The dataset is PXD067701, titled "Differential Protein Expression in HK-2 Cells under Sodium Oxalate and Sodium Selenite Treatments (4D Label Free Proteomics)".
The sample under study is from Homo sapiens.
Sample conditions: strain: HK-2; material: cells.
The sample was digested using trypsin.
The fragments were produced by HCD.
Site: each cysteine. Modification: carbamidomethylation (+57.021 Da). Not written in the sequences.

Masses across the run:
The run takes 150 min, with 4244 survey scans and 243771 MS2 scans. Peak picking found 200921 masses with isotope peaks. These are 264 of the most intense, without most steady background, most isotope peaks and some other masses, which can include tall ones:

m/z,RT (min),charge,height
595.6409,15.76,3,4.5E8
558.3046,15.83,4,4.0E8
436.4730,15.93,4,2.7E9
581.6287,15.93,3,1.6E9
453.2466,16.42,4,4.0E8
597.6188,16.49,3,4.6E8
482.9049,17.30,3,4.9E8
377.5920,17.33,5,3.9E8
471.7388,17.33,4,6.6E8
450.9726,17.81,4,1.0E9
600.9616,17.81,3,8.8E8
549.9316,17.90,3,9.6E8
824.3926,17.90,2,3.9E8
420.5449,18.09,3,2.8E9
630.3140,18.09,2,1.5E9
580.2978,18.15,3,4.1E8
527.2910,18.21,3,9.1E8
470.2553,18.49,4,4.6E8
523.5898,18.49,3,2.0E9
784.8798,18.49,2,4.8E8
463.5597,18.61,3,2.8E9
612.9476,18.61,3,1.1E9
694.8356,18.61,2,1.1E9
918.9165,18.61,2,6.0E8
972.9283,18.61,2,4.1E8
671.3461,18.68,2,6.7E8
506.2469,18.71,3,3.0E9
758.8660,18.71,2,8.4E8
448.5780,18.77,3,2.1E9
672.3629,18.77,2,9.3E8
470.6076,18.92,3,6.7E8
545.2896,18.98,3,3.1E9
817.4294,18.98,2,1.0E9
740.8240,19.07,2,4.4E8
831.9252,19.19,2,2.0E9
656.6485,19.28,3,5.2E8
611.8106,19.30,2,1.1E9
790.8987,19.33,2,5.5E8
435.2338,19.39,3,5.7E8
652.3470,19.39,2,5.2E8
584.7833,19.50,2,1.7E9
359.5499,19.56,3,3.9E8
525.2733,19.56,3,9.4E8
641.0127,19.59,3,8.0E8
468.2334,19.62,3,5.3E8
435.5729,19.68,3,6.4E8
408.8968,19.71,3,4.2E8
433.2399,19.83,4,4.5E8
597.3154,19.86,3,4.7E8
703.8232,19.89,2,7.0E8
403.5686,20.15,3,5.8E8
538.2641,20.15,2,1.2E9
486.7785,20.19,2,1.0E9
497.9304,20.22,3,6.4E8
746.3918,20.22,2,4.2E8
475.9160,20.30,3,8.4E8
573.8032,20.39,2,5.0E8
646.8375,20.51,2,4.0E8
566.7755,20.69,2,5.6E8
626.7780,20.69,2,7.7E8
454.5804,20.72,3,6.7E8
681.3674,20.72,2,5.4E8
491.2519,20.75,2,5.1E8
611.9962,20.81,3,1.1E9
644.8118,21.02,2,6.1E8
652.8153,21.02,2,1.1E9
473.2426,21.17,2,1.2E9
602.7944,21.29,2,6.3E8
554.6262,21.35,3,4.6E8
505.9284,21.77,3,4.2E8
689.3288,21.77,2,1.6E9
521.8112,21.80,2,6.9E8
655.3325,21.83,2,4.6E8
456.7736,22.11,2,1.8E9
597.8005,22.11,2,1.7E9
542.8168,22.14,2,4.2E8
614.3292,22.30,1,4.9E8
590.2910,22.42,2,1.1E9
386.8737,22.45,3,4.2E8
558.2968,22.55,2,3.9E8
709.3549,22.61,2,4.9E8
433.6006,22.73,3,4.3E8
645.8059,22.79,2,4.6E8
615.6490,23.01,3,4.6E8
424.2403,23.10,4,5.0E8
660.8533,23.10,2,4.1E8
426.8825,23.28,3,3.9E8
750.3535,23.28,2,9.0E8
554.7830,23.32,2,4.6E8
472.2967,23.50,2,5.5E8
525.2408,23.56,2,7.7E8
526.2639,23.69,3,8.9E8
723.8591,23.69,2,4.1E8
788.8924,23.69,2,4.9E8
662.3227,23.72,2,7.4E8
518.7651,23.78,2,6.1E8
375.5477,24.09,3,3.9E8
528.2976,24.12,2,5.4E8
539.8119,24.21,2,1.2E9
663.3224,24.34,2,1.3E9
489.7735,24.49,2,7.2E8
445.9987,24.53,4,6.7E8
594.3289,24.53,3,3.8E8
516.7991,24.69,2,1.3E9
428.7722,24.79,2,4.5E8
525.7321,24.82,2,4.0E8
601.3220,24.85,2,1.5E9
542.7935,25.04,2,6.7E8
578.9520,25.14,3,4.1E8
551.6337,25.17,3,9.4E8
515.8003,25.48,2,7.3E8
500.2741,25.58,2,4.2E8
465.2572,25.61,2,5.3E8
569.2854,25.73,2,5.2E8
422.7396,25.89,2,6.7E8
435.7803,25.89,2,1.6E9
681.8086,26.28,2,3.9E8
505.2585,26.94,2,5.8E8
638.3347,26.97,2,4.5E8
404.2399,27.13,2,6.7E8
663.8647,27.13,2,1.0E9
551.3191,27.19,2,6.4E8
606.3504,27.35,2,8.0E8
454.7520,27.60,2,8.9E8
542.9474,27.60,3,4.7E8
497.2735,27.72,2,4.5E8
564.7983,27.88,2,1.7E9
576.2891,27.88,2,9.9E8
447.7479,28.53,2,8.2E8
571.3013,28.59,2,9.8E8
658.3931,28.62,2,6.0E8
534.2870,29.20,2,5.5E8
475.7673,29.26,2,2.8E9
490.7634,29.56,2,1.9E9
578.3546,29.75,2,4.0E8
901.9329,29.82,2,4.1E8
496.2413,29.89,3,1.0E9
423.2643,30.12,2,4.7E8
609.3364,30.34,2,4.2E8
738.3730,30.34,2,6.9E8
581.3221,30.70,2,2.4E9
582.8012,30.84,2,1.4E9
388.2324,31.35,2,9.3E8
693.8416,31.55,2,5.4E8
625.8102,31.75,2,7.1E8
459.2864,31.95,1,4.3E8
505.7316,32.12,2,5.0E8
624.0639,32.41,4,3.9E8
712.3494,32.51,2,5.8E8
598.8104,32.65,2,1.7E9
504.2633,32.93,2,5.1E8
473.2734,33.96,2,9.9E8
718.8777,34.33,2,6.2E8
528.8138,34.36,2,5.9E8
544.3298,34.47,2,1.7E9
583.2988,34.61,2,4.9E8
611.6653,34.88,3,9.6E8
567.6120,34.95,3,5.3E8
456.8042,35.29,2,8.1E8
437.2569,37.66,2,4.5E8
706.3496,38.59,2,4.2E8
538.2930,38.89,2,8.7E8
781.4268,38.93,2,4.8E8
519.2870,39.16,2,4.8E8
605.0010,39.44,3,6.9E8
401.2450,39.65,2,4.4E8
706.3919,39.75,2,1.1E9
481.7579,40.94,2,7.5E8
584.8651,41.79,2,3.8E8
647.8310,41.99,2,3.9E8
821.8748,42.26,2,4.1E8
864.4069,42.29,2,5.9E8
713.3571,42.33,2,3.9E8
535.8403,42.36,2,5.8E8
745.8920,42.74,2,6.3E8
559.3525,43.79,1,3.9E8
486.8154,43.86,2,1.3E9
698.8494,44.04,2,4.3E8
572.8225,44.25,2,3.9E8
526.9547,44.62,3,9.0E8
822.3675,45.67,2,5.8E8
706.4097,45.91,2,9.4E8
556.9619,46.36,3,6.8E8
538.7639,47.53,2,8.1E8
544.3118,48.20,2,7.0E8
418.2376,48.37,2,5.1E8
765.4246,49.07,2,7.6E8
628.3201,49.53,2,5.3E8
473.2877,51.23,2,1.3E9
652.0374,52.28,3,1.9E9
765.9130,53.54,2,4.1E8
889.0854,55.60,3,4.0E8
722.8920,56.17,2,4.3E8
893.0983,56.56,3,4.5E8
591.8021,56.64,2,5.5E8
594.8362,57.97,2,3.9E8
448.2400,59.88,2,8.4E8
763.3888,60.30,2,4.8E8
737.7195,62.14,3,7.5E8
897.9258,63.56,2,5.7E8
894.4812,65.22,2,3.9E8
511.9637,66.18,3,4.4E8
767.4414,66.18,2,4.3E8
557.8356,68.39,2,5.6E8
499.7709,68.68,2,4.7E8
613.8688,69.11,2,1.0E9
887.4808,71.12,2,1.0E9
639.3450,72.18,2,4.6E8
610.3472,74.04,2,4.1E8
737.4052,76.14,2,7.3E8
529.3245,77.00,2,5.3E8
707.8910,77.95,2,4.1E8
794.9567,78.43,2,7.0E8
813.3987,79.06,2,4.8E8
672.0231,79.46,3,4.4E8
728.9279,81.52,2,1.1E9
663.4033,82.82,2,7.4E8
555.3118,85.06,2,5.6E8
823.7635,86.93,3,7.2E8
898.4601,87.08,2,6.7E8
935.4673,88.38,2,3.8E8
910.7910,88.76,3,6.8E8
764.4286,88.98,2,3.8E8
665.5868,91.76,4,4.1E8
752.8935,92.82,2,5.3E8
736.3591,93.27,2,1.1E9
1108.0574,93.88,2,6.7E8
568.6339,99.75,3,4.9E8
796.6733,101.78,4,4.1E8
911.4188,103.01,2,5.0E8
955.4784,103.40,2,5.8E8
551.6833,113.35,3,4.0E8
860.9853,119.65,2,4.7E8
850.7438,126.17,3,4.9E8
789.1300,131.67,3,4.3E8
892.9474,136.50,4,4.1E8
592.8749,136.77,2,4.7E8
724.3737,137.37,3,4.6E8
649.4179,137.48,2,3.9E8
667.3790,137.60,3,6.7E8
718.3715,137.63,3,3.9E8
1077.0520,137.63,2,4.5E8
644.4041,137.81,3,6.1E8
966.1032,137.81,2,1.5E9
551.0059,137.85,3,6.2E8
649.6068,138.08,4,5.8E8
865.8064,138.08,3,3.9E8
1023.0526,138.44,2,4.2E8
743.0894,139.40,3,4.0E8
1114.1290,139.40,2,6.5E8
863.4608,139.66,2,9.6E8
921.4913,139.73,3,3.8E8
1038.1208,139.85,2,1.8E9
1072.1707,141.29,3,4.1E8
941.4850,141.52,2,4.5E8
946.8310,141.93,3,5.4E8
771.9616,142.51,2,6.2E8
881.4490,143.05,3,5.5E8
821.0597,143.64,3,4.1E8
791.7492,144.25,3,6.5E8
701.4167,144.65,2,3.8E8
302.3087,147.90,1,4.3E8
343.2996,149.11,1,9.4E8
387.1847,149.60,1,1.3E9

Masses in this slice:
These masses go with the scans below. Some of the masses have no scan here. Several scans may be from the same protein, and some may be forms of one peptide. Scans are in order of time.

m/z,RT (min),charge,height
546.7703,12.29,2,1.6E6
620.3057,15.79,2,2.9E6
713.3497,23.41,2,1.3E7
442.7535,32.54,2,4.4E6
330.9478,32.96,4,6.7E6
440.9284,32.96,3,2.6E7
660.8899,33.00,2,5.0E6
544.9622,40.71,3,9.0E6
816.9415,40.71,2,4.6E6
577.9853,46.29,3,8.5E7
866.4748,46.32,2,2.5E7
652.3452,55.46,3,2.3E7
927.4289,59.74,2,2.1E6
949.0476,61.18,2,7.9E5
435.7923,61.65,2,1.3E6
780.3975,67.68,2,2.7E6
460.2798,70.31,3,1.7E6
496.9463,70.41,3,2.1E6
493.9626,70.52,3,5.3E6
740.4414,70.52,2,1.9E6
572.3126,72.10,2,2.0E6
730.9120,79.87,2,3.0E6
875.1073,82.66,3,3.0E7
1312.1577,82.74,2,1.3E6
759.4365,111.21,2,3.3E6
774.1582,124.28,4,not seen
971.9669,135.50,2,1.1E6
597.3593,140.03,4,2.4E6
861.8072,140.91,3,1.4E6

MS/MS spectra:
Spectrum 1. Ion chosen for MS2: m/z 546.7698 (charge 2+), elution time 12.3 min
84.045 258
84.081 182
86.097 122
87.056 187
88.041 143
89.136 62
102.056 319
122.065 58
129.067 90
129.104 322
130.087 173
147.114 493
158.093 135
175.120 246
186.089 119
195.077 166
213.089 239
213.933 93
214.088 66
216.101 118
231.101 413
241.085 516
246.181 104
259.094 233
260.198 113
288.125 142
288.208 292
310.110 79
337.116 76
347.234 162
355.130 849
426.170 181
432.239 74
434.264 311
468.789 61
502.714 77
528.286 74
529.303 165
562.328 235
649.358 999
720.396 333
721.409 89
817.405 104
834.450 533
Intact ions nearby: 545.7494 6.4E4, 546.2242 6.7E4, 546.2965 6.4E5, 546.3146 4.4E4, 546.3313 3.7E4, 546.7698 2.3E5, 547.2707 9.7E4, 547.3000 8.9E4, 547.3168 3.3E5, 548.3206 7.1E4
Assignments: 147.114 y(1)+ +K | 246.181 y(2)+ +V | 347.234 y(3)+ +T | 434.264 y(4)+ +S | 562.328 y(5)+ +Q | 649.358 y(6)+ +S | 720.396 y(7)+ +A | 834.450 y(8)+ +N | 259.094 b(2)+ +EE | 129.104 y(1)-H2O+ | 130.087 y(1)-NH3+ | 817.405 y(8)-NH3+ | 241.085 b(2)-H2O+ | 355.130 b(3)-H2O+ | 426.170 b(4)-H2O+ | 102.056 a(1)+ | 231.101 a(2)+ | 158.093 NA-CO internal | 186.089 NA internal | 216.101 SQ internal | 84.045 immonium E-H2O | 84.081 immonium K-NH3 | 87.056 immonium N
Call: EENASQSTVK (prob. 99%)
From: Interleukin enhancer-binding factor 2 (ILF2, Q12905)

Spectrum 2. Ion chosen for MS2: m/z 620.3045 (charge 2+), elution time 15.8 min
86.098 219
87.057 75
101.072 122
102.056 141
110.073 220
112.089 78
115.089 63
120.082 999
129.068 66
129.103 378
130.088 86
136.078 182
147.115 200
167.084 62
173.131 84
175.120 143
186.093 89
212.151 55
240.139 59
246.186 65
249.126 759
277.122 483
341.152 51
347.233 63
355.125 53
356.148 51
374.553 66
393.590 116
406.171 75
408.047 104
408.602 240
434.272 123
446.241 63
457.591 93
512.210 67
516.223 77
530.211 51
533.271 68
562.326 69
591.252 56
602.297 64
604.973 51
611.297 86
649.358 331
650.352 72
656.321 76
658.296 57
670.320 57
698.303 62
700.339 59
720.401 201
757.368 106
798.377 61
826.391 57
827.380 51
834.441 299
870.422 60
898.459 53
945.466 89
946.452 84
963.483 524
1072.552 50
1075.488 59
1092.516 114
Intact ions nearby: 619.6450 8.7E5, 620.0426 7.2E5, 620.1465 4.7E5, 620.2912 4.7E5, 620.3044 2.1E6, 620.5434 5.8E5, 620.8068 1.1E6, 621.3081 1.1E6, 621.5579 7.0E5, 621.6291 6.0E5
Against scan 1, the neutral mass is about 147.07 Da heavier. Shared peaks include scan 1's y(1)+, y(2)+, y(3)+, y(4)+, y(5)+, y(6)+, y(7)+ and y(8)+. Moved by the same mass: scan 1's b(2)+ to 406.171 (b(3)+ here).
Assignments: 147.115 y(1)+ +K | 246.186 y(2)+ +V | 347.233 y(3)+ +T | 434.272 y(4)+ +S | 562.326 y(5)+ +Q | 649.358 y(6)+ +S | 720.401 y(7)+ +A | 834.441 y(8)+ +N | 963.483 y(9)+ +E | 1092.516 y(10)+ +E | 277.122 b(2)+ +FE | 406.171 b(3)+ +E | 591.252 b(5)+ +NA | 129.103 y(1)-H2O+ | 130.088 y(1)-NH3+ | 945.466 y(9)-H2O+ | 946.452 y(9)-NH3+ | 1075.488 b(10)-H2O+ | 249.126 a(2)+ | 611.297 precursor-H2O++ | 87.057 immonium N | 101.072 immonium Q | 102.056 immonium E | 120.082 immonium F
Call: FEENASQSTVK (prob. 99%)
From: Interleukin enhancer-binding factor 2 (ILF2, Q12905)

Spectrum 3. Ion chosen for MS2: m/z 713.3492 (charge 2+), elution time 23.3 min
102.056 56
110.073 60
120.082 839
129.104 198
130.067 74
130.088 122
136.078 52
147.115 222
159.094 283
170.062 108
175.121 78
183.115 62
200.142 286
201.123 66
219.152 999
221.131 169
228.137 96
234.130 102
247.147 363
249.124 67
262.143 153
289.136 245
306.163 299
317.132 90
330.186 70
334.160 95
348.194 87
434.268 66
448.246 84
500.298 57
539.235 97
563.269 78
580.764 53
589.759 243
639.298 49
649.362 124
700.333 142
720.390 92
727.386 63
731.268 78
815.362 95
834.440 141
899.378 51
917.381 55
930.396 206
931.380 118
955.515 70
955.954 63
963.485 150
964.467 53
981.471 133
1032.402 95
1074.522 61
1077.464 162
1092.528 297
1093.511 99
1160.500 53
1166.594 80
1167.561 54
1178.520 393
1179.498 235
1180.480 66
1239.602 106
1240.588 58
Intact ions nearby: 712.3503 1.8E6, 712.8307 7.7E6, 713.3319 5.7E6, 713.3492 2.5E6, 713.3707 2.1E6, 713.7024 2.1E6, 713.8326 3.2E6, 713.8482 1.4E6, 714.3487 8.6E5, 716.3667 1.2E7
Relative to scan 2, the neutral mass is about 186.09 Da heavier. Recurring here: scan 2's y(1)+, y(4)+, y(6)+, y(7)+, y(8)+, y(9)+ and y(10)+.
Assignments: 147.115 y(1)+ +K | 434.268 y(4)+ +STV | 649.362 y(6)+ +SQ | 720.390 y(7)+ +A | 834.440 y(8)+ +N | 963.485 y(9)+ +E | 1092.528 y(10)+ +E | 1239.602 y(11)+ +F | 334.160 b(2)+ +WF | 129.104 y(1)-H2O+ | 130.088 y(1)-NH3+ | 1074.522 y(10)-H2O+ | 306.163 a(2)+ | 102.056 immonium E | 120.082 immonium F | 159.094 immonium W
Call: WFEENASQSTVK (prob. 99%)
From: Interleukin enhancer-binding factor 2 (ILF2, Q12905)

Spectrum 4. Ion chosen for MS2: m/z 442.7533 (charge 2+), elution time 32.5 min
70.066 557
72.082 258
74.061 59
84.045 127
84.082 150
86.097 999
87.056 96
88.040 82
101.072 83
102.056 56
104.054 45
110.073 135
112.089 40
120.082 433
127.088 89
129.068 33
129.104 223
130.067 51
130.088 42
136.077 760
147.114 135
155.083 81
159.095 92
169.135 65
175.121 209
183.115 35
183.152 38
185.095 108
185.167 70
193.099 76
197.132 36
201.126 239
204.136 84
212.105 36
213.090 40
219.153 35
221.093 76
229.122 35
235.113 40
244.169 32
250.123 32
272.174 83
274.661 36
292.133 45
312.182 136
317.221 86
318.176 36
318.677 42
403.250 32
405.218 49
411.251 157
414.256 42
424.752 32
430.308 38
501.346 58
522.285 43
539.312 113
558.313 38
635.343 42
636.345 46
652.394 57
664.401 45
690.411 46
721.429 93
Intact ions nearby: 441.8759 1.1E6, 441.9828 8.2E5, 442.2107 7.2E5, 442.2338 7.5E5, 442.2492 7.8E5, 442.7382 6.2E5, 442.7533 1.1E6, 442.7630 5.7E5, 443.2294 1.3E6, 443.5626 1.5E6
Assignments: 147.114 y(1)+ +K | 204.136 y(2)+ +G | 317.221 y(3)+ +L | 430.308 y(4)+ +L | 501.346 y(5)+ +A | 664.401 y(6)+ +Y | 721.429 y(7)+ +G | 221.093 b(2)+ +YG | 129.104 y(1)-H2O+ | 130.088 y(1)-NH3+ | 193.099 a(2)+ | 292.133 GYA internal | 405.218 GYAL internal | 84.082 immonium K-NH3 | 86.097 immonium L/I | 136.077 immonium Y
Call: YGYALLGK (prob. 98%)
From: Small ribosomal subunit protein mS27 (MRPS27, Q92552)

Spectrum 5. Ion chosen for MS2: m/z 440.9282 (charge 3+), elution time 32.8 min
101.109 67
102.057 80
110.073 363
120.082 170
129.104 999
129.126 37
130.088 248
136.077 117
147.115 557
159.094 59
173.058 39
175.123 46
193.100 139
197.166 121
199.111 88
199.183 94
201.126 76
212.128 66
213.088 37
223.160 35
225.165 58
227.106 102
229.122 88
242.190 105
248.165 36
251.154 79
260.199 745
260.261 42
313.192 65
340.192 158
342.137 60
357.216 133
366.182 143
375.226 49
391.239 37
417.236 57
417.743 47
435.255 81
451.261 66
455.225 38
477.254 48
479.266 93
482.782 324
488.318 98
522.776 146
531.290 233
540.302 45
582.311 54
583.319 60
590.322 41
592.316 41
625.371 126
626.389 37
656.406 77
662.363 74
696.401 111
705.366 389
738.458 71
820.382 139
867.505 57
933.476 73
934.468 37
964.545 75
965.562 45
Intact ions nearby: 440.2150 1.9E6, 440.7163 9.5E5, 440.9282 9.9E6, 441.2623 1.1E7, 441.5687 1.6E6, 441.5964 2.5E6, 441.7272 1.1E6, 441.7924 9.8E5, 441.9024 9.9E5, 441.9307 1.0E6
Assignments: 147.115 y(1)+ +K | 260.199 y(2)+ +I | 375.226 y(3)+ +D | 488.318 y(4)+ +L | 625.371 y(5)+ +H | 313.192 y(5)++ | 738.458 y(6)+ +L | 867.505 y(7)+ +E | 964.545 y(8)+ +P | 482.782 y(8)++ | 540.302 y(9)++ +D | 242.190 b(2)+ +KL | 357.216 b(3)+ +D | 583.319 b(5)+ +PE | 696.401 b(6)+ +L | 417.236 b(7)++ +H | 531.290 b(9)++ +LD | 129.104 y(1)-H2O+ | 130.088 y(1)-NH3+ | 225.165 b(2)-NH3+ | 340.192 b(3)-NH3+ | 522.776 b(9)-NH3++ | 101.109 a(1)+ | 435.255 precursor-NH3+++ | 199.111 PE-CO internal | 201.126 LD-CO internal | 213.088 DP internal | 227.106 PE internal | 229.122 LD internal | 251.154 LH internal | 366.182 HLD internal | 479.266 LHLD internal | 705.366 PELHLD internal | 102.057 immonium E | 110.073 immonium H
Call: KLDPELHLDIK (prob. 99%)
From: Interleukin enhancer-binding factor 2 (ILF2, Q12905)

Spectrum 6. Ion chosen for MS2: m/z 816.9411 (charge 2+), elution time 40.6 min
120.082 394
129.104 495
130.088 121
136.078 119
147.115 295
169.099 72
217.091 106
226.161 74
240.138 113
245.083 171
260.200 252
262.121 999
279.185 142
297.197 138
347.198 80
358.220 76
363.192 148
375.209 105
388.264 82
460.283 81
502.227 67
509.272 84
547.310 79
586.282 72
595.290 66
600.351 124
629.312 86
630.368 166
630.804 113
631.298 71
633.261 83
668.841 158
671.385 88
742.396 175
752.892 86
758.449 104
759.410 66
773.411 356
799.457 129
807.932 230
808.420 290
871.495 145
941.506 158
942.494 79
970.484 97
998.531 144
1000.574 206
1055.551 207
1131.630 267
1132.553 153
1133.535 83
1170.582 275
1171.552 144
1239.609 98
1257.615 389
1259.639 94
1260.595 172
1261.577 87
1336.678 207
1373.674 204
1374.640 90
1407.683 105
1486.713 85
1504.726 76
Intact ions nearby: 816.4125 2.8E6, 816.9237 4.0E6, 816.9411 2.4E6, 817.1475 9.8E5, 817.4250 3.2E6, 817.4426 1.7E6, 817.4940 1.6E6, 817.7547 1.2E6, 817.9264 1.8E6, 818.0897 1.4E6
Assignments: 147.115 y(1)+ +K | 260.200 y(2)+ +L | 1239.609 y(11)+ | 1336.678 y(12)+ +P | 668.841 y(12)++ | 1407.683 y(13)+ +A | 1504.726 y(14)+ +P | 752.892 y(14)++ | 226.161 b(2)+ +KP | 297.197 b(3)+ +A | 509.272 b(5)+ +PD | 595.290 b(11)++ | 1260.595 b(12)+ +A | 630.804 b(12)++ | 1373.674 b(13)+ +L | 1486.713 b(14)+ +L | 129.104 y(1)-H2O+ | 130.088 y(1)-NH3+ | 279.185 b(3)-H2O+ | 1171.552 b(11)-H2O+ | 586.282 b(11)-H2O++ | 807.932 precursor-H2O++ | 808.420 precursor-NH3++ | 120.082 immonium F
Call: KPAPDETSFSEALLK (prob. 99%)
From: Interleukin enhancer-binding factor 2 (ILF2, Q12905)

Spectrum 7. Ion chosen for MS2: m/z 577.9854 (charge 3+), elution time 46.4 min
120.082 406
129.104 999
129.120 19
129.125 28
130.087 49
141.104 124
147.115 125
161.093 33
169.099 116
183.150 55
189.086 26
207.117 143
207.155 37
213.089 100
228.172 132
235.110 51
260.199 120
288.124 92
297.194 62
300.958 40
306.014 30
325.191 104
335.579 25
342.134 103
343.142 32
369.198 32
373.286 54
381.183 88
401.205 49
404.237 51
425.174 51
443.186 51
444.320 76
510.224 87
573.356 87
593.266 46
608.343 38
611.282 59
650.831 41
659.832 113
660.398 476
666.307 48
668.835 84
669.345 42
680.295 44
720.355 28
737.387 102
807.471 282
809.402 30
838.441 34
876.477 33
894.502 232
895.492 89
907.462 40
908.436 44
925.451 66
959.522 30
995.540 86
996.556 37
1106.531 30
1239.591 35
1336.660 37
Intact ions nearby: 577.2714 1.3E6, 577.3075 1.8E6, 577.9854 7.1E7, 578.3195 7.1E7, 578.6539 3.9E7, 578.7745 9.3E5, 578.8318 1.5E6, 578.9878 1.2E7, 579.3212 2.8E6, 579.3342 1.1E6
Relative to scan 6, this peptide measures about 99.07 Da heavier. Shared peaks include scan 6's y(1)+, y(2)+, y(11)+, y(12)+ and y(12)++. Shifted by that mass: that scan's b(5)+ to 608.343 (b(6)+ here).
Assignments: 147.115 y(1)+ +K | 260.199 y(2)+ +L | 373.286 y(3)+ +L | 444.320 y(4)+ +A | 573.356 y(5)+ +E | 660.398 y(6)+ +S | 807.471 y(7)+ +F | 404.237 y(7)++ | 894.502 y(8)+ +S | 995.540 y(9)+ +T | 1239.591 y(11)+ +DE | 1336.660 y(12)+ +P | 668.835 y(12)++ | 228.172 b(2)+ +VK | 608.343 b(6)+ | 737.387 b(7)+ +E | 369.198 b(7)++ | 838.441 b(8)+ +T | 925.451 b(9)+ +S | 129.104 y(1)-H2O+ | 130.087 y(1)-NH3+ | 876.477 y(8)-H2O+ | 659.832 y(12)-H2O++ | 720.355 b(7)-NH3+ | 907.462 b(9)-H2O+ | 908.436 b(9)-NH3+ | 141.104 PA-CO internal | 169.099 PA internal | 213.089 PD internal | 235.110 SF internal | 297.194 KPA internal | 342.134 PDE internal | 401.205 SEAL internal | 510.224 PAPDE internal | 120.082 immonium F
Call: VKPAPDETSFSEALLK (prob. 99%)
From: Interleukin enhancer-binding factor 2 (ILF2, Q12905)

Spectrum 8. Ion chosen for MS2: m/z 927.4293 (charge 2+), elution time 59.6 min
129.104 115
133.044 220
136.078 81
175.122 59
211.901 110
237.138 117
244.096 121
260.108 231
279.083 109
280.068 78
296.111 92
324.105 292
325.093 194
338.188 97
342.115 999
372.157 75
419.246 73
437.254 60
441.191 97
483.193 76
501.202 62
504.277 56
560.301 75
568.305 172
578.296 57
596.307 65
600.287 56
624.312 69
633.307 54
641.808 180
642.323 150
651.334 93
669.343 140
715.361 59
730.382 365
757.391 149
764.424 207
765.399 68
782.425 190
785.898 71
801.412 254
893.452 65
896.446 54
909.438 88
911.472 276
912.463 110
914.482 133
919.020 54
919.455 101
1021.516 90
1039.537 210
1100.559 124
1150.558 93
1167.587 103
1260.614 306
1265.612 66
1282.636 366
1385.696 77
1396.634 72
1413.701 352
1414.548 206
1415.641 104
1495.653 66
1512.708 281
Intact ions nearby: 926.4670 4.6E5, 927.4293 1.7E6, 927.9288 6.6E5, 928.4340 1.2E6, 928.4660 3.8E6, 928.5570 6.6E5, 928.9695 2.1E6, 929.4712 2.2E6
Assignments: 342.115 y(2)+ +CY | 441.191 y(3)+ +V | 237.138 b(2)+ +VH | 338.188 b(3)+ +T | 437.254 b(4)+ +V | 568.305 b(5)+ +M | 669.343 b(6)+ +T | 782.425 b(7)+ +L | 911.472 b(8)+ +E | 1039.537 b(9)+ +Q | 1167.587 b(10)+ +Q | 1282.636 b(11)+ +D | 641.808 b(11)++ | 1512.708 b(13)+ +MV | 324.105 y(2)-H2O+ | 419.246 b(4)-H2O+ | 651.334 b(6)-H2O+ | 764.424 b(7)-H2O+ | 893.452 b(8)-H2O+ | 1021.516 b(9)-H2O+ | 1150.558 b(10)-NH3+ | 1265.612 b(11)-NH3+ | 633.307 b(11)-NH3++ | 1396.634 b(12)-NH3+ | 372.157 QQD internal | 133.044 immonium C(cam) | 136.078 immonium Y
Call: VHTVMTLEQQDMVCY (prob. 99%)
From: Interleukin enhancer-binding factor 2 (ILF2, Q12905)

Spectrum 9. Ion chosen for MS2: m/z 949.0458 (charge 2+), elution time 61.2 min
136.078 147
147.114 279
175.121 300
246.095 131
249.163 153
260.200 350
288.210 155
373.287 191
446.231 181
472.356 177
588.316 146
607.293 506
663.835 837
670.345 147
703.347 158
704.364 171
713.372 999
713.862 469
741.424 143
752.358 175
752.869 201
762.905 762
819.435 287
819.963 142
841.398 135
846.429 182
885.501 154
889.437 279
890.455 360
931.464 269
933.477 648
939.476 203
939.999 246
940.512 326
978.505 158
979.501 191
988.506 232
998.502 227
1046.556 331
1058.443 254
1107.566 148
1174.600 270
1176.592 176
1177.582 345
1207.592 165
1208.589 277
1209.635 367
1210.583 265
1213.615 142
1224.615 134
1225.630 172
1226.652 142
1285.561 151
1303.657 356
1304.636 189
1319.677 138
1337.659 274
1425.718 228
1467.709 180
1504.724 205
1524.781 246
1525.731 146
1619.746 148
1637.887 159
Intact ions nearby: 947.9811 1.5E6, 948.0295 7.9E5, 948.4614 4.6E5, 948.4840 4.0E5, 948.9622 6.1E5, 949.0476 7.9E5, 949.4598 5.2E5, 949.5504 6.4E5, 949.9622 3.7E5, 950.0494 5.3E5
Assignments: 147.114 y(1)+ +K | 260.200 y(2)+ +L | 373.287 y(3)+ +I | 472.356 y(4)+ +V | 607.293 b(12)++ | 663.835 b(13)++ +L | 1425.718 b(14)+ +V | 713.372 b(14)++ | 1524.781 b(15)+ +V | 762.905 b(15)++ | 1637.887 b(16)+ +I | 819.435 b(16)++ | 704.364 b(14)-H2O++
Call: KGTMTTGHNVADLVVILK (prob. 90%)
From: Interleukin enhancer-binding factor 2 (ILF2, Q12905)

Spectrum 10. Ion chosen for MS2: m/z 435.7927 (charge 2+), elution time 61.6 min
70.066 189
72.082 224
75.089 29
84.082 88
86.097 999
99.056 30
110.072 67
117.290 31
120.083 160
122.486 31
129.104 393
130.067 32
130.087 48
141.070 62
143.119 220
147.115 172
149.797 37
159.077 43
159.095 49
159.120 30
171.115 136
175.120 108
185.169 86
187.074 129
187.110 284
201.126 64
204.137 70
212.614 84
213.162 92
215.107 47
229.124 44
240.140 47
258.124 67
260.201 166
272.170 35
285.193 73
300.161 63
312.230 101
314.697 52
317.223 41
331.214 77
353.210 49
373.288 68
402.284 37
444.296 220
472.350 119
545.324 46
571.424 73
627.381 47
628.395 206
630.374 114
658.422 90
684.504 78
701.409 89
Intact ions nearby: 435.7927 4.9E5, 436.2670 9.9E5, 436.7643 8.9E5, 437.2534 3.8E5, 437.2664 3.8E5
Against scan 9, this peptide measures about 1026.51 Da lighter. Shared peaks include scan 9's y(1)+, y(2)+, y(3)+ and y(4)+.
Assignments: 147.115 y(1)+ +K | 260.201 y(2)+ +L | 373.288 y(3)+ +I | 472.350 y(4)+ +V | 571.424 y(5)+ +V | 684.504 y(6)+ +L | 187.074 b(2)+ +AD | 300.161 b(3)+ +L | 129.104 y(1)-H2O+ | 130.087 y(1)-NH3+ | 159.077 a(2)+ | 272.170 a(3)+ | 312.230 LVV internal | 72.082 immonium V | 84.082 immonium K-NH3 | 86.097 immonium L/I
Call: ADLVVILK (prob. 99%)
From: Interleukin enhancer-binding factor 2 (ILF2, Q12905)

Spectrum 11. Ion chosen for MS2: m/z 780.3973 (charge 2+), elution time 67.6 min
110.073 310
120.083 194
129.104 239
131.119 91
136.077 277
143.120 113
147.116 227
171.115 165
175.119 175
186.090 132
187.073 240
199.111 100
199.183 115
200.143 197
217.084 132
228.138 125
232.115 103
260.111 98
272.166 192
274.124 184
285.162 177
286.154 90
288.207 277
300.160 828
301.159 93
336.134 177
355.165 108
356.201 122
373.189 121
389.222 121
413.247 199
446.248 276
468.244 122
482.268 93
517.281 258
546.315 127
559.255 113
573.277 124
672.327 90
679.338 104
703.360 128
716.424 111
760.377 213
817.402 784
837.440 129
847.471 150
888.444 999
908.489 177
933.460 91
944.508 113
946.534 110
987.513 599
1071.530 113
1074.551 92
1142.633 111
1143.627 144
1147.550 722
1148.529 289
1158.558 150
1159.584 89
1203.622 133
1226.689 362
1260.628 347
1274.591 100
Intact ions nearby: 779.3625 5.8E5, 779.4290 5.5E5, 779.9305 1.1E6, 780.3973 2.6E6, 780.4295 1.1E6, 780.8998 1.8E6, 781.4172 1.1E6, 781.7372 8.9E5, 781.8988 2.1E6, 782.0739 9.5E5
Assignments: 147.116 y(1)+ +K | 389.222 y(4)+ +GNA | 446.248 y(5)+ +G | 517.281 y(6)+ +A | 703.360 y(7)+ +W | 760.377 y(8)+ +G | 817.402 y(9)+ +G | 888.444 y(10)+ +A | 987.513 y(11)+ +V | 1147.550 y(12)+ +C | 1260.628 y(13)+ +L | 187.073 b(2)+ +DA | 300.160 b(3)+ +I | 413.247 b(4)+ +L | 573.277 b(5)+ +C | 129.104 y(1)-H2O+ | 200.143 y(2)-H2O+ | 272.166 a(3)+ | 143.120 VA-CO internal | 171.115 VA internal | 186.090 NA internal | 228.138 VAG internal | 232.115 CV-CO internal | 260.111 CV internal | 274.124 LC internal
Call: DAILCVAGGWAGGNAK (prob. 99%)
From: Dihydropteridine reductase (QDPR, P09417)

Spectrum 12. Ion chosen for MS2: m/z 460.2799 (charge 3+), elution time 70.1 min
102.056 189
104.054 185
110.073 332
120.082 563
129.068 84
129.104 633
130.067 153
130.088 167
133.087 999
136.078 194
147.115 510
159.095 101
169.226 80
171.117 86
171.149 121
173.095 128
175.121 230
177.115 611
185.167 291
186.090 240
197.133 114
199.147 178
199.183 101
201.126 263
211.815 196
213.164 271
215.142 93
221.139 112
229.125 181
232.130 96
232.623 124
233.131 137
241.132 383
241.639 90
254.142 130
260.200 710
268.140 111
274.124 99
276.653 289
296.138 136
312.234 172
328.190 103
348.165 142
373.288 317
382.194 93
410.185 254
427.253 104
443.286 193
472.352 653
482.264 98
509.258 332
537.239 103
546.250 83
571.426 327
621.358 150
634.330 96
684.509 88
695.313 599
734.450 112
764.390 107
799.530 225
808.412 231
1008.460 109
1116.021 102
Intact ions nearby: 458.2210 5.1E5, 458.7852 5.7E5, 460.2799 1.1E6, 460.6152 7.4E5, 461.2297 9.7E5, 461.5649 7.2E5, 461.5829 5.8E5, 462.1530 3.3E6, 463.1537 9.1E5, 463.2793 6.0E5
Compared with scan 10, the neutral mass is about 508.25 Da heavier. Shared peaks include scan 10's y(1)+, y(2)+, y(3)+, y(4)+, y(5)+ and y(6)+. Shifted by that mass: scan 10's b(2)+ to 695.313 (b(7)+ here), b(3)+ to 808.412 (b(8)+ here).
Assignments: 147.115 y(1)+ +K | 260.200 y(2)+ +L | 373.288 y(3)+ +I | 472.352 y(4)+ +V | 571.426 y(5)+ +V | 684.509 y(6)+ +L | 799.530 y(7)+ +D | 296.138 b(3)+ +TGH | 410.185 b(4)+ +N | 509.258 b(5)+ +V | 695.313 b(7)+ +AD | 348.165 b(7)++ | 808.412 b(8)+ +L | 129.104 y(1)-H2O+ | 130.088 y(1)-NH3+ | 268.140 a(3)+ | 312.234 LVV internal | 328.190 DLV internal | 110.073 immonium H
Call: TGHNVADLVVILK (prob. 99%)
From: Interleukin enhancer-binding factor 2 (ILF2, Q12905)

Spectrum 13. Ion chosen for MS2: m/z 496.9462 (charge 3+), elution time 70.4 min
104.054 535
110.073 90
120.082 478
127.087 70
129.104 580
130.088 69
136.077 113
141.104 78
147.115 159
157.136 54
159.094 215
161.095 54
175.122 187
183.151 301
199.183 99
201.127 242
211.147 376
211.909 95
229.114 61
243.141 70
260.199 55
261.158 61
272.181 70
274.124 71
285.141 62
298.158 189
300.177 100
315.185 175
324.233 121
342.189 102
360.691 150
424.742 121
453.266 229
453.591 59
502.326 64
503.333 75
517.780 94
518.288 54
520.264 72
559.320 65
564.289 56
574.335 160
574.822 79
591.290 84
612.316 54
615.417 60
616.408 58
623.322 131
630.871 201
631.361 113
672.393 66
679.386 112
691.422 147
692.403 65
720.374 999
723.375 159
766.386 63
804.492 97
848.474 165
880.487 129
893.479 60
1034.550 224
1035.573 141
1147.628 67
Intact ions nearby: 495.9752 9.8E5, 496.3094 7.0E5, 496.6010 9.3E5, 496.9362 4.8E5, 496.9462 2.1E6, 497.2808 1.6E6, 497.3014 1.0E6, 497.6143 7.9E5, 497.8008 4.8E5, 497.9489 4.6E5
Assignments: 175.122 y(1)+ +R | 623.322 y(5)+ | 720.374 y(6)+ +P | 360.691 y(6)++ | 848.474 y(7)+ +K | 424.742 y(7)++ | 1034.550 y(8)+ +W | 517.780 y(8)++ | 1147.628 y(9)+ +I | 630.871 y(10)++ +L | 679.386 y(11)++ +P | 342.189 b(3)+ +MPL | 453.266 b(8)-H2O++ | 324.233 PLI internal | 104.054 immonium M | 136.077 immonium Y | 159.094 immonium W
Call: MPLIWKPGYLDR (prob. 99%)
From: Small ribosomal subunit protein mS27 (MRPS27, Q92552)

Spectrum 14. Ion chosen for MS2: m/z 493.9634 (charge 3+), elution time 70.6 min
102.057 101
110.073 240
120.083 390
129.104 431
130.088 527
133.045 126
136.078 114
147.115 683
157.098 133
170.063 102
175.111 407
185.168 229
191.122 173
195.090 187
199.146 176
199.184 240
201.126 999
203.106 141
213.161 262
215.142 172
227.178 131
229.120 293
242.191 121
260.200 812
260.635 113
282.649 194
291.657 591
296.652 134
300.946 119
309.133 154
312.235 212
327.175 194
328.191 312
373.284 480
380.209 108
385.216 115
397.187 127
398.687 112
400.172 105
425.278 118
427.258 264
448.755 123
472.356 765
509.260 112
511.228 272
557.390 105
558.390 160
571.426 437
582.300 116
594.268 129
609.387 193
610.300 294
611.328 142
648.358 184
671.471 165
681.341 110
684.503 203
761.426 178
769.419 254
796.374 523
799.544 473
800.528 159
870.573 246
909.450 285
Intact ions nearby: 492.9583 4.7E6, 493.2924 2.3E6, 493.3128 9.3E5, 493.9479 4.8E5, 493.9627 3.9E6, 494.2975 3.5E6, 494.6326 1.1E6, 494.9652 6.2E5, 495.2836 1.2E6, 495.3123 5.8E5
Compared with scan 12, this peptide measures about 101.05 Da heavier. Shared peaks include scan 12's y(1)+, y(2)+, y(3)+, y(4)+, y(5)+, y(6)+ and y(7)+. Moved by the same mass, divided by the ion's charge: scan 12's b(3)+ to 397.187 (b(4)+ here), b(4)+ to 511.228 (b(5)+ here), b(5)+ to 610.300 (b(6)+ here), b(7)+ to 796.374 (b(8)+ here), b(7)++ to 398.687 (b(8)++ here).
Assignments: 147.115 y(1)+ +K | 260.200 y(2)+ +L | 373.284 y(3)+ +I | 472.356 y(4)+ +V | 571.426 y(5)+ +V | 684.503 y(6)+ +L | 799.544 y(7)+ +D | 870.573 y(8)+ +A | 203.106 b(2)+ +TT | 397.187 b(4)+ +GH | 511.228 b(5)+ +N | 610.300 b(6)+ +V | 681.341 b(7)+ +A | 796.374 b(8)+ +D | 398.687 b(8)++ | 909.450 b(9)+ +L | 129.104 y(1)-H2O+ | 130.088 y(1)-NH3+ | 242.191 y(2)-H2O+ | 296.652 b(6)-H2O++ | 175.111 a(2)+ | 185.168 LV-CO internal | 195.090 GH internal | 199.146 VV internal | 199.184 IL-CO internal | 201.126 DL-CO internal | 213.161 LV internal | 227.178 IL internal | 229.120 DL internal | 309.133 GHN internal | 328.191 DLV internal | 427.258 DLVV internal | 110.073 immonium H
Call: TTGHNVADLVVILK (prob. 99%)
From: Interleukin enhancer-binding factor 2 (ILF2, Q12905)

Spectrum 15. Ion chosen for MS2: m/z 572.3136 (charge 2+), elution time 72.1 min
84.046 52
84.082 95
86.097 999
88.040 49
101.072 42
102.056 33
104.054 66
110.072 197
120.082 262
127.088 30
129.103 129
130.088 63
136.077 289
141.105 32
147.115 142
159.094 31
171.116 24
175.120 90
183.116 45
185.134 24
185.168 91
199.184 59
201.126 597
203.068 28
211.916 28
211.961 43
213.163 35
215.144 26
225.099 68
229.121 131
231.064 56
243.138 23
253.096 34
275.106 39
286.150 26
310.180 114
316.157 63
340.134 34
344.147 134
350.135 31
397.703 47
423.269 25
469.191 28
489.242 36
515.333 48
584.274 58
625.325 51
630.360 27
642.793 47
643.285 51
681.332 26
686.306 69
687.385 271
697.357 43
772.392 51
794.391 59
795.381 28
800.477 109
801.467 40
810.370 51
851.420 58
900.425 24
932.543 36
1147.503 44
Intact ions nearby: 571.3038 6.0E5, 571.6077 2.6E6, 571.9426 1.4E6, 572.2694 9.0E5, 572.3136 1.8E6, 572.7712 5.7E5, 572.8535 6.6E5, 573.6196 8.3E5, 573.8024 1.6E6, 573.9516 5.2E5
Assignments: 175.120 y(1)+ +R | 515.333 y(4)+ +LVQ | 630.360 y(5)+ +D | 687.385 y(6)+ +G | 800.477 y(7)+ +I | 231.064 b(2)+ +DD | 344.147 b(3)+ +L | 286.150 y(2)-NH3+ | 88.040 a(1)+ | 203.068 a(2)+ | 316.157 a(3)+ | 84.046 immonium Q-NH3 | 86.097 immonium L/I | 101.072 immonium Q
Call: DDLIGDLVQR (prob. 99%)
From: Bis(5'-adenosyl)-triphosphatase ENPP4 (ENPP4, Q9Y6X5)

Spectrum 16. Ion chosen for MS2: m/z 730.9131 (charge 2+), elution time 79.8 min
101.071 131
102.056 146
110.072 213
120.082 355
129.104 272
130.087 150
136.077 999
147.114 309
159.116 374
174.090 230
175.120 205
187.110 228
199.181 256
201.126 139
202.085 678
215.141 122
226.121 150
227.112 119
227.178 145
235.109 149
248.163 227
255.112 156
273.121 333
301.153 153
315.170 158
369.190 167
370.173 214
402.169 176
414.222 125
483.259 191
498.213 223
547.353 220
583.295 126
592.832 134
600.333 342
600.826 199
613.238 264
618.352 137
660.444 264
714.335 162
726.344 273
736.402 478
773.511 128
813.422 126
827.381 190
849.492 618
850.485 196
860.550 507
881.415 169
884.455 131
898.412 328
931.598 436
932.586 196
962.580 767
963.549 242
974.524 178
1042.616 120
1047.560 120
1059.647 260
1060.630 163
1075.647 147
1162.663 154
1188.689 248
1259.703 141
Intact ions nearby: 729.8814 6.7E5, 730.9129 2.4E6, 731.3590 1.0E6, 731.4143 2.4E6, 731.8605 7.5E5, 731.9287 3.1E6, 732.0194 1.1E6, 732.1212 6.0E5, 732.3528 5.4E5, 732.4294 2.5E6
Assignments: 147.114 y(1)+ +K | 248.163 y(2)+ +T | 547.353 y(5)+ +SLV | 660.444 y(6)+ +L | 773.511 y(7)+ +I | 860.550 y(8)+ +S | 931.598 y(9)+ +A | 1059.647 y(10)+ +Q | 1188.689 y(11)+ +E | 1259.703 y(12)+ +A | 202.085 b(2)+ +NS | 273.121 b(3)+ +A | 402.169 b(4)+ +E | 129.104 y(1)-H2O+ | 130.087 y(1)-NH3+ | 1042.616 y(10)-NH3+ | 255.112 b(3)-H2O+ | 174.090 a(2)+ | 101.071 immonium Q | 102.056 immonium E
Call: NSAEQASILSLVTK (prob. 99%)
From: Interleukin enhancer-binding factor 2 (ILF2, Q12905)

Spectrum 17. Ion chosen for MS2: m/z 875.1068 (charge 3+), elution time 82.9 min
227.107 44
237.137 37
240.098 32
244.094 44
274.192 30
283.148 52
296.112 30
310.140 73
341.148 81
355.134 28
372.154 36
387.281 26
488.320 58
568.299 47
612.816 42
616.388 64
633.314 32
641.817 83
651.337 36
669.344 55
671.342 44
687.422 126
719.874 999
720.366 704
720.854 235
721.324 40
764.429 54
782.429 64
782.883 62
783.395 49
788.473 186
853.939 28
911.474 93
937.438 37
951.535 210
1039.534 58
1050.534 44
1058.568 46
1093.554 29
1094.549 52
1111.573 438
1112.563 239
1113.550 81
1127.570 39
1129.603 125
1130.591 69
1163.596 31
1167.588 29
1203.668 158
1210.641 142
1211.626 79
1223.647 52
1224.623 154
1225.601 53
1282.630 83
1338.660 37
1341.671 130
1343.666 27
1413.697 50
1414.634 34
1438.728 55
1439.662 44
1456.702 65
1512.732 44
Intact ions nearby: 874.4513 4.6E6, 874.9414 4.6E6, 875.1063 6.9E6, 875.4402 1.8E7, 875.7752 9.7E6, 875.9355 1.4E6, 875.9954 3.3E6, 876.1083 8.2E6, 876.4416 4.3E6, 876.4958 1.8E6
Relative to scan 8, this peptide measures about 769.45 Da heavier. The peaks in common include that scan's b(6)+, b(7)+, b(8)+, b(9)+, b(10)+, b(11)+, b(11)++ and b(13)+. Moved by the same mass: that scan's y(2)+ to 1111.573 (y(9)+ here), y(3)+ to 1210.641 (y(10)+ here).
Assignments: 274.192 y(2)+ +VR | 387.281 y(3)+ +L | 488.320 y(4)+ +T | 616.388 y(5)+ +Q | 687.422 y(6)+ +A | 788.473 y(7)+ +T | 951.535 y(8)+ +Y | 1111.573 y(9)+ +C | 1210.641 y(10)+ +V | 1341.671 y(11)+ +M | 671.342 y(11)++ | 1456.702 y(12)+ +D | 237.137 b(2)+ +VH | 568.299 b(5)+ +TVM | 669.344 b(6)+ +T | 782.429 b(7)+ +L | 911.474 b(8)+ +E | 1039.534 b(9)+ +Q | 1167.588 b(10)+ +Q | 1282.630 b(11)+ +D | 641.817 b(11)++ | 1512.732 b(13)+ +MV | 1093.554 y(9)-H2O+ | 1094.549 y(9)-NH3+ | 1439.662 y(12)-NH3+ | 651.337 b(6)-H2O+ | 764.429 b(7)-H2O+ | 633.314 b(11)-NH3++ | 372.154 QQD internal
Call: VHTVMTLEQQDMVCYTAQTLVR (prob. 99%)
From: Interleukin enhancer-binding factor 2 (ILF2, Q12905)

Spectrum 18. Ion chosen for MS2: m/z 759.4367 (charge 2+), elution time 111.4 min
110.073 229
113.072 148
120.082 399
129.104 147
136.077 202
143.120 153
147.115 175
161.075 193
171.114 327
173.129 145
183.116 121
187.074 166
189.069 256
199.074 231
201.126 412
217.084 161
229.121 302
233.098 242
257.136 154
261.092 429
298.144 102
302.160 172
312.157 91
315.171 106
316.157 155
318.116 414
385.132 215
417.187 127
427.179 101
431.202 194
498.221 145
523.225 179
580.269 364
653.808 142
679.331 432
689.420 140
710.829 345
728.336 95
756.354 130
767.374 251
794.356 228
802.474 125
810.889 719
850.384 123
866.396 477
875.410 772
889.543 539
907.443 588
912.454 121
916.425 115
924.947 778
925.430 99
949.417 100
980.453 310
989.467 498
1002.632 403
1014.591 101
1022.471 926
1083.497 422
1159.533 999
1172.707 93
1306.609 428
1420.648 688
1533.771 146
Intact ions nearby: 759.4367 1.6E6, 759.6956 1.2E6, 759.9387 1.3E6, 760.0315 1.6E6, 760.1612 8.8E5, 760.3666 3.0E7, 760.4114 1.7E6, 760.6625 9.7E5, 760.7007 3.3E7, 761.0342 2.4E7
Assignments: 147.115 y(1)+ +K | 689.420 y(6)+ | 889.543 y(8)+ +SL | 1002.632 y(9)+ +L | 1172.707 y(11)+ +GL | 217.084 b(2)+ +ES | 129.104 y(1)-H2O+ | 199.074 b(2)-H2O+ | 385.132 b(4)-H2O+ | 498.221 b(5)-H2O+ | 912.454 b(9)-H2O+
Call: ESEGLLSLTTQLVK (prob. 90%)
From: Small ribosomal subunit protein mS27 (MRPS27, Q92552)

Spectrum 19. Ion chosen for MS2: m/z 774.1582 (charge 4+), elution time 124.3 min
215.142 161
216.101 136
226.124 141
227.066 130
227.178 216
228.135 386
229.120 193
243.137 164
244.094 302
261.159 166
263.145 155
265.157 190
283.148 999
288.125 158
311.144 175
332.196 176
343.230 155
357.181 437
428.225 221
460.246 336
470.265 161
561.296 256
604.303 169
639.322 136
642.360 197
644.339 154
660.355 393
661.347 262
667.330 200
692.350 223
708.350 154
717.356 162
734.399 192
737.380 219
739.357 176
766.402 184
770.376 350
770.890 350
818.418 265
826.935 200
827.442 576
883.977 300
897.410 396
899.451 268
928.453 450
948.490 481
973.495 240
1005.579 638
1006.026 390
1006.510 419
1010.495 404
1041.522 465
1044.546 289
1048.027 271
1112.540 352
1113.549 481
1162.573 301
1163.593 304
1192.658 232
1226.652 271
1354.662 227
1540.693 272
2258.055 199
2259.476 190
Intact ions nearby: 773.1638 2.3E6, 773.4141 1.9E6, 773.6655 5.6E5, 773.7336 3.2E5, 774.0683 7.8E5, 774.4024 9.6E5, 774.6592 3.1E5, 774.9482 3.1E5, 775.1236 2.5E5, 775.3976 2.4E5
Assignments: 460.246 y(4)+ | 561.296 y(5)+ +T | 660.355 y(6)+ +V | 1044.546 y(10)+ | 766.402 y(14)++ | 1048.027 y(19)++ | 1162.573 b(11)+ | 717.356 b(14)++ +LAS | 708.350 b(14)-H2O++
Call: KILGQEGDASYLASEISTWDGVIVTPSEK (prob. 90%)
From: Interleukin enhancer-binding factor 2 (ILF2, Q12905)

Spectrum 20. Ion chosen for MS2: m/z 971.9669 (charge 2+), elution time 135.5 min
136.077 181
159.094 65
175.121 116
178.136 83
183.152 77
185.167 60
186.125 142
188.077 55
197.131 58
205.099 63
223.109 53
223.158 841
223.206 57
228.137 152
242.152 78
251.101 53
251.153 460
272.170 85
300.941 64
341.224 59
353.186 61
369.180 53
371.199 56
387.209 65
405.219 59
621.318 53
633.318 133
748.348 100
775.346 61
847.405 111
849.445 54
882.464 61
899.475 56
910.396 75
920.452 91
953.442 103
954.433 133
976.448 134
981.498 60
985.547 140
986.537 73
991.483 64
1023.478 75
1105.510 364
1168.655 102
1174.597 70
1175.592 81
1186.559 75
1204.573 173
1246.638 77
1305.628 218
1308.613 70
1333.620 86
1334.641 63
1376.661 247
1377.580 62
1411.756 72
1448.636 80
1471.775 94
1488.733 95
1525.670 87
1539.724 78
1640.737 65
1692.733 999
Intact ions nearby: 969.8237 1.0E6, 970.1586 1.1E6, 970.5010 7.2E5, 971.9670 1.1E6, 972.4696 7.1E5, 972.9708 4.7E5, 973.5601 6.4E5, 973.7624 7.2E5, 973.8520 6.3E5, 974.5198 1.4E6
Assignments: 175.121 y(1)+ +R | 272.170 y(2)+ +P | 621.318 y(5)+ +MAF | 910.396 y(7)+ +CE | 1023.478 y(8)+ +L | 1186.559 y(9)+ +Y | 1333.620 y(10)+ +F | 1448.636 y(11)+ +D | 1692.733 y(13)+ +PF | 251.153 b(2)+ +HI | 223.158 a(2)+ | 136.077 immonium Y
Call: HIPFDFYLCEMAFPR (prob. 99%)
From: Interleukin enhancer-binding factor 2 (ILF2, Q12905)

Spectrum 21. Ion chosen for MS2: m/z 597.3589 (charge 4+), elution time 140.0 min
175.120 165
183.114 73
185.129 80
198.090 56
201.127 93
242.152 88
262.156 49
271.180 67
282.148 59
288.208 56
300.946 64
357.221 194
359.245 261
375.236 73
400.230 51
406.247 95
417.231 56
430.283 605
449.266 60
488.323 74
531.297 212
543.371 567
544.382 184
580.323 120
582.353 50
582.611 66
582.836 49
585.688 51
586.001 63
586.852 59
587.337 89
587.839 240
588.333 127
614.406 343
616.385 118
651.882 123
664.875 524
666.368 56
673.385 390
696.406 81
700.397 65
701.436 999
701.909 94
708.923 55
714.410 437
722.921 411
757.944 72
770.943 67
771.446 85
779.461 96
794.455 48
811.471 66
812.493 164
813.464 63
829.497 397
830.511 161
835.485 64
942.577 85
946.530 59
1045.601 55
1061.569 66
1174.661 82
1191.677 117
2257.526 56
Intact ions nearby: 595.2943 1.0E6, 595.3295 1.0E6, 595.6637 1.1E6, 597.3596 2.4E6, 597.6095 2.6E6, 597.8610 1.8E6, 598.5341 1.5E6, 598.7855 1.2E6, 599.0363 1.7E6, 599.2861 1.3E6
Compared with scan 5, the neutral mass is about 1065.64 Da heavier. Recurring here: that scan's b(3)+, b(6)+, b(7)++ and b(9)++.
Assignments: 175.120 y(1)+ +R | 288.208 y(2)+ +I | 359.245 y(3)+ +A | 430.283 y(4)+ +A | 543.371 y(5)+ +L | 614.406 y(6)+ +A | 701.436 y(7)+ +S | 829.497 y(8)+ +Q | 942.577 y(9)+ +L | 357.221 b(3)+ +KLD | 696.406 b(6)+ +PEL | 417.231 b(7)++ +H | 946.530 b(8)+ +L | 1061.569 b(9)+ +D | 531.297 b(9)++ | 1174.661 b(10)+ +I | 587.839 b(10)++ | 673.385 b(11)++ +K(+43.01) | 449.266 b(11)+++ | 722.921 b(12)++ +V | 779.461 b(13)++ +L | 700.397 b(19)+++ | 271.180 y(2)-NH3+ | 406.247 y(8)-H2O++ | 664.875 b(11)-NH3++ | 714.410 b(12)-NH3++ | 770.943 b(13)-NH3++ | 185.129 AL internal | 242.152 LQ internal | 771.446 b(13)-NH3++ iso1
Call: KLDPELHLDIK(+43.01)VLQSALAAIR (prob. 90%)
From: Interleukin enhancer-binding factor 2 (ILF2, Q12905)

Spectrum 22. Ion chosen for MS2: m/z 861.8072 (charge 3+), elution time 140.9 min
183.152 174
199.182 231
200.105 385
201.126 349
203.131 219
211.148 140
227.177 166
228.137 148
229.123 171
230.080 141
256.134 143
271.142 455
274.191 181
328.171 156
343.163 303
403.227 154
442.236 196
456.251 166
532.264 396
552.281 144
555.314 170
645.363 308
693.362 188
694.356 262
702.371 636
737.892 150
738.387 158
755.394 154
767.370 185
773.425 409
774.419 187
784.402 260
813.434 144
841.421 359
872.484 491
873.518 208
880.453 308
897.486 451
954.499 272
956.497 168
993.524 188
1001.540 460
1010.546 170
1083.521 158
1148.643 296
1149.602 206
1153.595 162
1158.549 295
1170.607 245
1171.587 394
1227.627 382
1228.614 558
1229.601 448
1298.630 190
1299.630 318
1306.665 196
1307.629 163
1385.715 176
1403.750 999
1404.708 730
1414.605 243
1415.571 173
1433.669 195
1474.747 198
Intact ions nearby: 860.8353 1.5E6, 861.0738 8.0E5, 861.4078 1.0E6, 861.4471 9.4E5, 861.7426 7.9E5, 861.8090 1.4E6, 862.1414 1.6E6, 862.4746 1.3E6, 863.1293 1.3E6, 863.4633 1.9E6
Assignments: 274.191 y(2)+ +VR | 403.227 y(3)+ +E | 532.264 y(4)+ +E | 645.363 y(5)+ +I | 773.425 y(6)+ +Q | 872.484 y(7)+ +V | 1001.540 y(8)+ +E | 1306.665 y(11)+ +GTF | 1403.750 y(12)+ +P | 702.371 y(12)++ | 1474.747 y(13)+ +A | 737.892 y(13)++ | 228.137 b(2)+ +IN | 343.163 b(3)+ +N(+0.98) | 442.236 b(4)+ +V | 555.314 b(5)+ +I | 784.402 b(7)+ +DN | 897.486 b(8)+ +L | 1010.546 b(9)+ +I | 755.394 y(6)-H2O+ | 1385.715 y(12)-H2O+ | 693.362 y(12)-H2O++ | 767.370 b(7)-NH3+ | 880.453 b(8)-NH3+ | 993.524 b(9)-NH3+ | 256.134 PGT internal | 456.251 IDNL internal
Call: INN(+0.98)VIDNLIVAPGTFEVQIEEVR (prob. 60%); or IN(+0.98)NVIDNLIVAPGTFEVQIEEVR (prob. 40%)
These differ only in where the modification sits.
From: Interleukin enhancer-binding factor 2 (ILF2, Q12905)

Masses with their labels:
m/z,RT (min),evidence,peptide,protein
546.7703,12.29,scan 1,EENASQSTVK,ILF2
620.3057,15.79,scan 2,FEENASQSTVK,ILF2
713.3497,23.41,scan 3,WFEENASQSTVK,ILF2
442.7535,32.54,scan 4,YGYALLGK,MRPS27
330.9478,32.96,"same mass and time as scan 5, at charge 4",KLDPELHLDIK,ILF2
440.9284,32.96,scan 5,KLDPELHLDIK,ILF2
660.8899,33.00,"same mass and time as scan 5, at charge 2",KLDPELHLDIK,ILF2
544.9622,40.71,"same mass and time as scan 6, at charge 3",KPAPDETSFSEALLK,ILF2
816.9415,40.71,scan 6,KPAPDETSFSEALLK,ILF2
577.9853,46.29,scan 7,VKPAPDETSFSEALLK,ILF2
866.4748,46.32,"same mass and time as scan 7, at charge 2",VKPAPDETSFSEALLK,ILF2
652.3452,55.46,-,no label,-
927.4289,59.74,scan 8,VHTVMTLEQQDMVCY,ILF2
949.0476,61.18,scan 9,KGTMTTGHNVADLVVILK,ILF2
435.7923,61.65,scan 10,ADLVVILK,ILF2
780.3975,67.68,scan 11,DAILCVAGGWAGGNAK,QDPR
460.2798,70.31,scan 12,TGHNVADLVVILK,ILF2
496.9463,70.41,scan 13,MPLIWKPGYLDR,MRPS27
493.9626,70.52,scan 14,TTGHNVADLVVILK,ILF2
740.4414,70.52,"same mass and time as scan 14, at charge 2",TTGHNVADLVVILK,ILF2
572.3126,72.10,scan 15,DDLIGDLVQR,ENPP4
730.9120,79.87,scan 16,NSAEQASILSLVTK,ILF2
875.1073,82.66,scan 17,VHTVMTLEQQDMVCYTAQTLVR,ILF2
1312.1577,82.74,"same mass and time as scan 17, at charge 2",VHTVMTLEQQDMVCYTAQTLVR,ILF2
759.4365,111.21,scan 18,ESEGLLSLTTQLVK,MRPS27
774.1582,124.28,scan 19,KILGQEGDASYLASEISTWDGVIVTPSEK,ILF2
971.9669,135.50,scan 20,HIPFDFYLCEMAFPR,ILF2
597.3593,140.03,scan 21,KLDPELHLDIK(+43.01)VLQSALAAIR,ILF2
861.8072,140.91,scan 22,INN(+0.98)VIDNLIVAPGTFEVQIEEVR (site uncertain),ILF2

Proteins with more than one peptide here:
- Scans 1, 2, 3, 5, 6, 7, 8, 9, 10, 12, 14, 16, 17, 19, 20, 21 and 22: 17 peptides of Interleukin enhancer-binding factor 2 (ILF2, Q12905). These scans cover residues 29-59, 67-103, 110-127, 186-206, 210-221, 298-319 and 328-356 of its 390 residues.
- Scans 4, 13 and 18: 3 peptides of Small ribosomal subunit protein mS27 (MRPS27, Q92552). These scans cover residues 226-233, 247-258 and 348-361 of its 414 residues.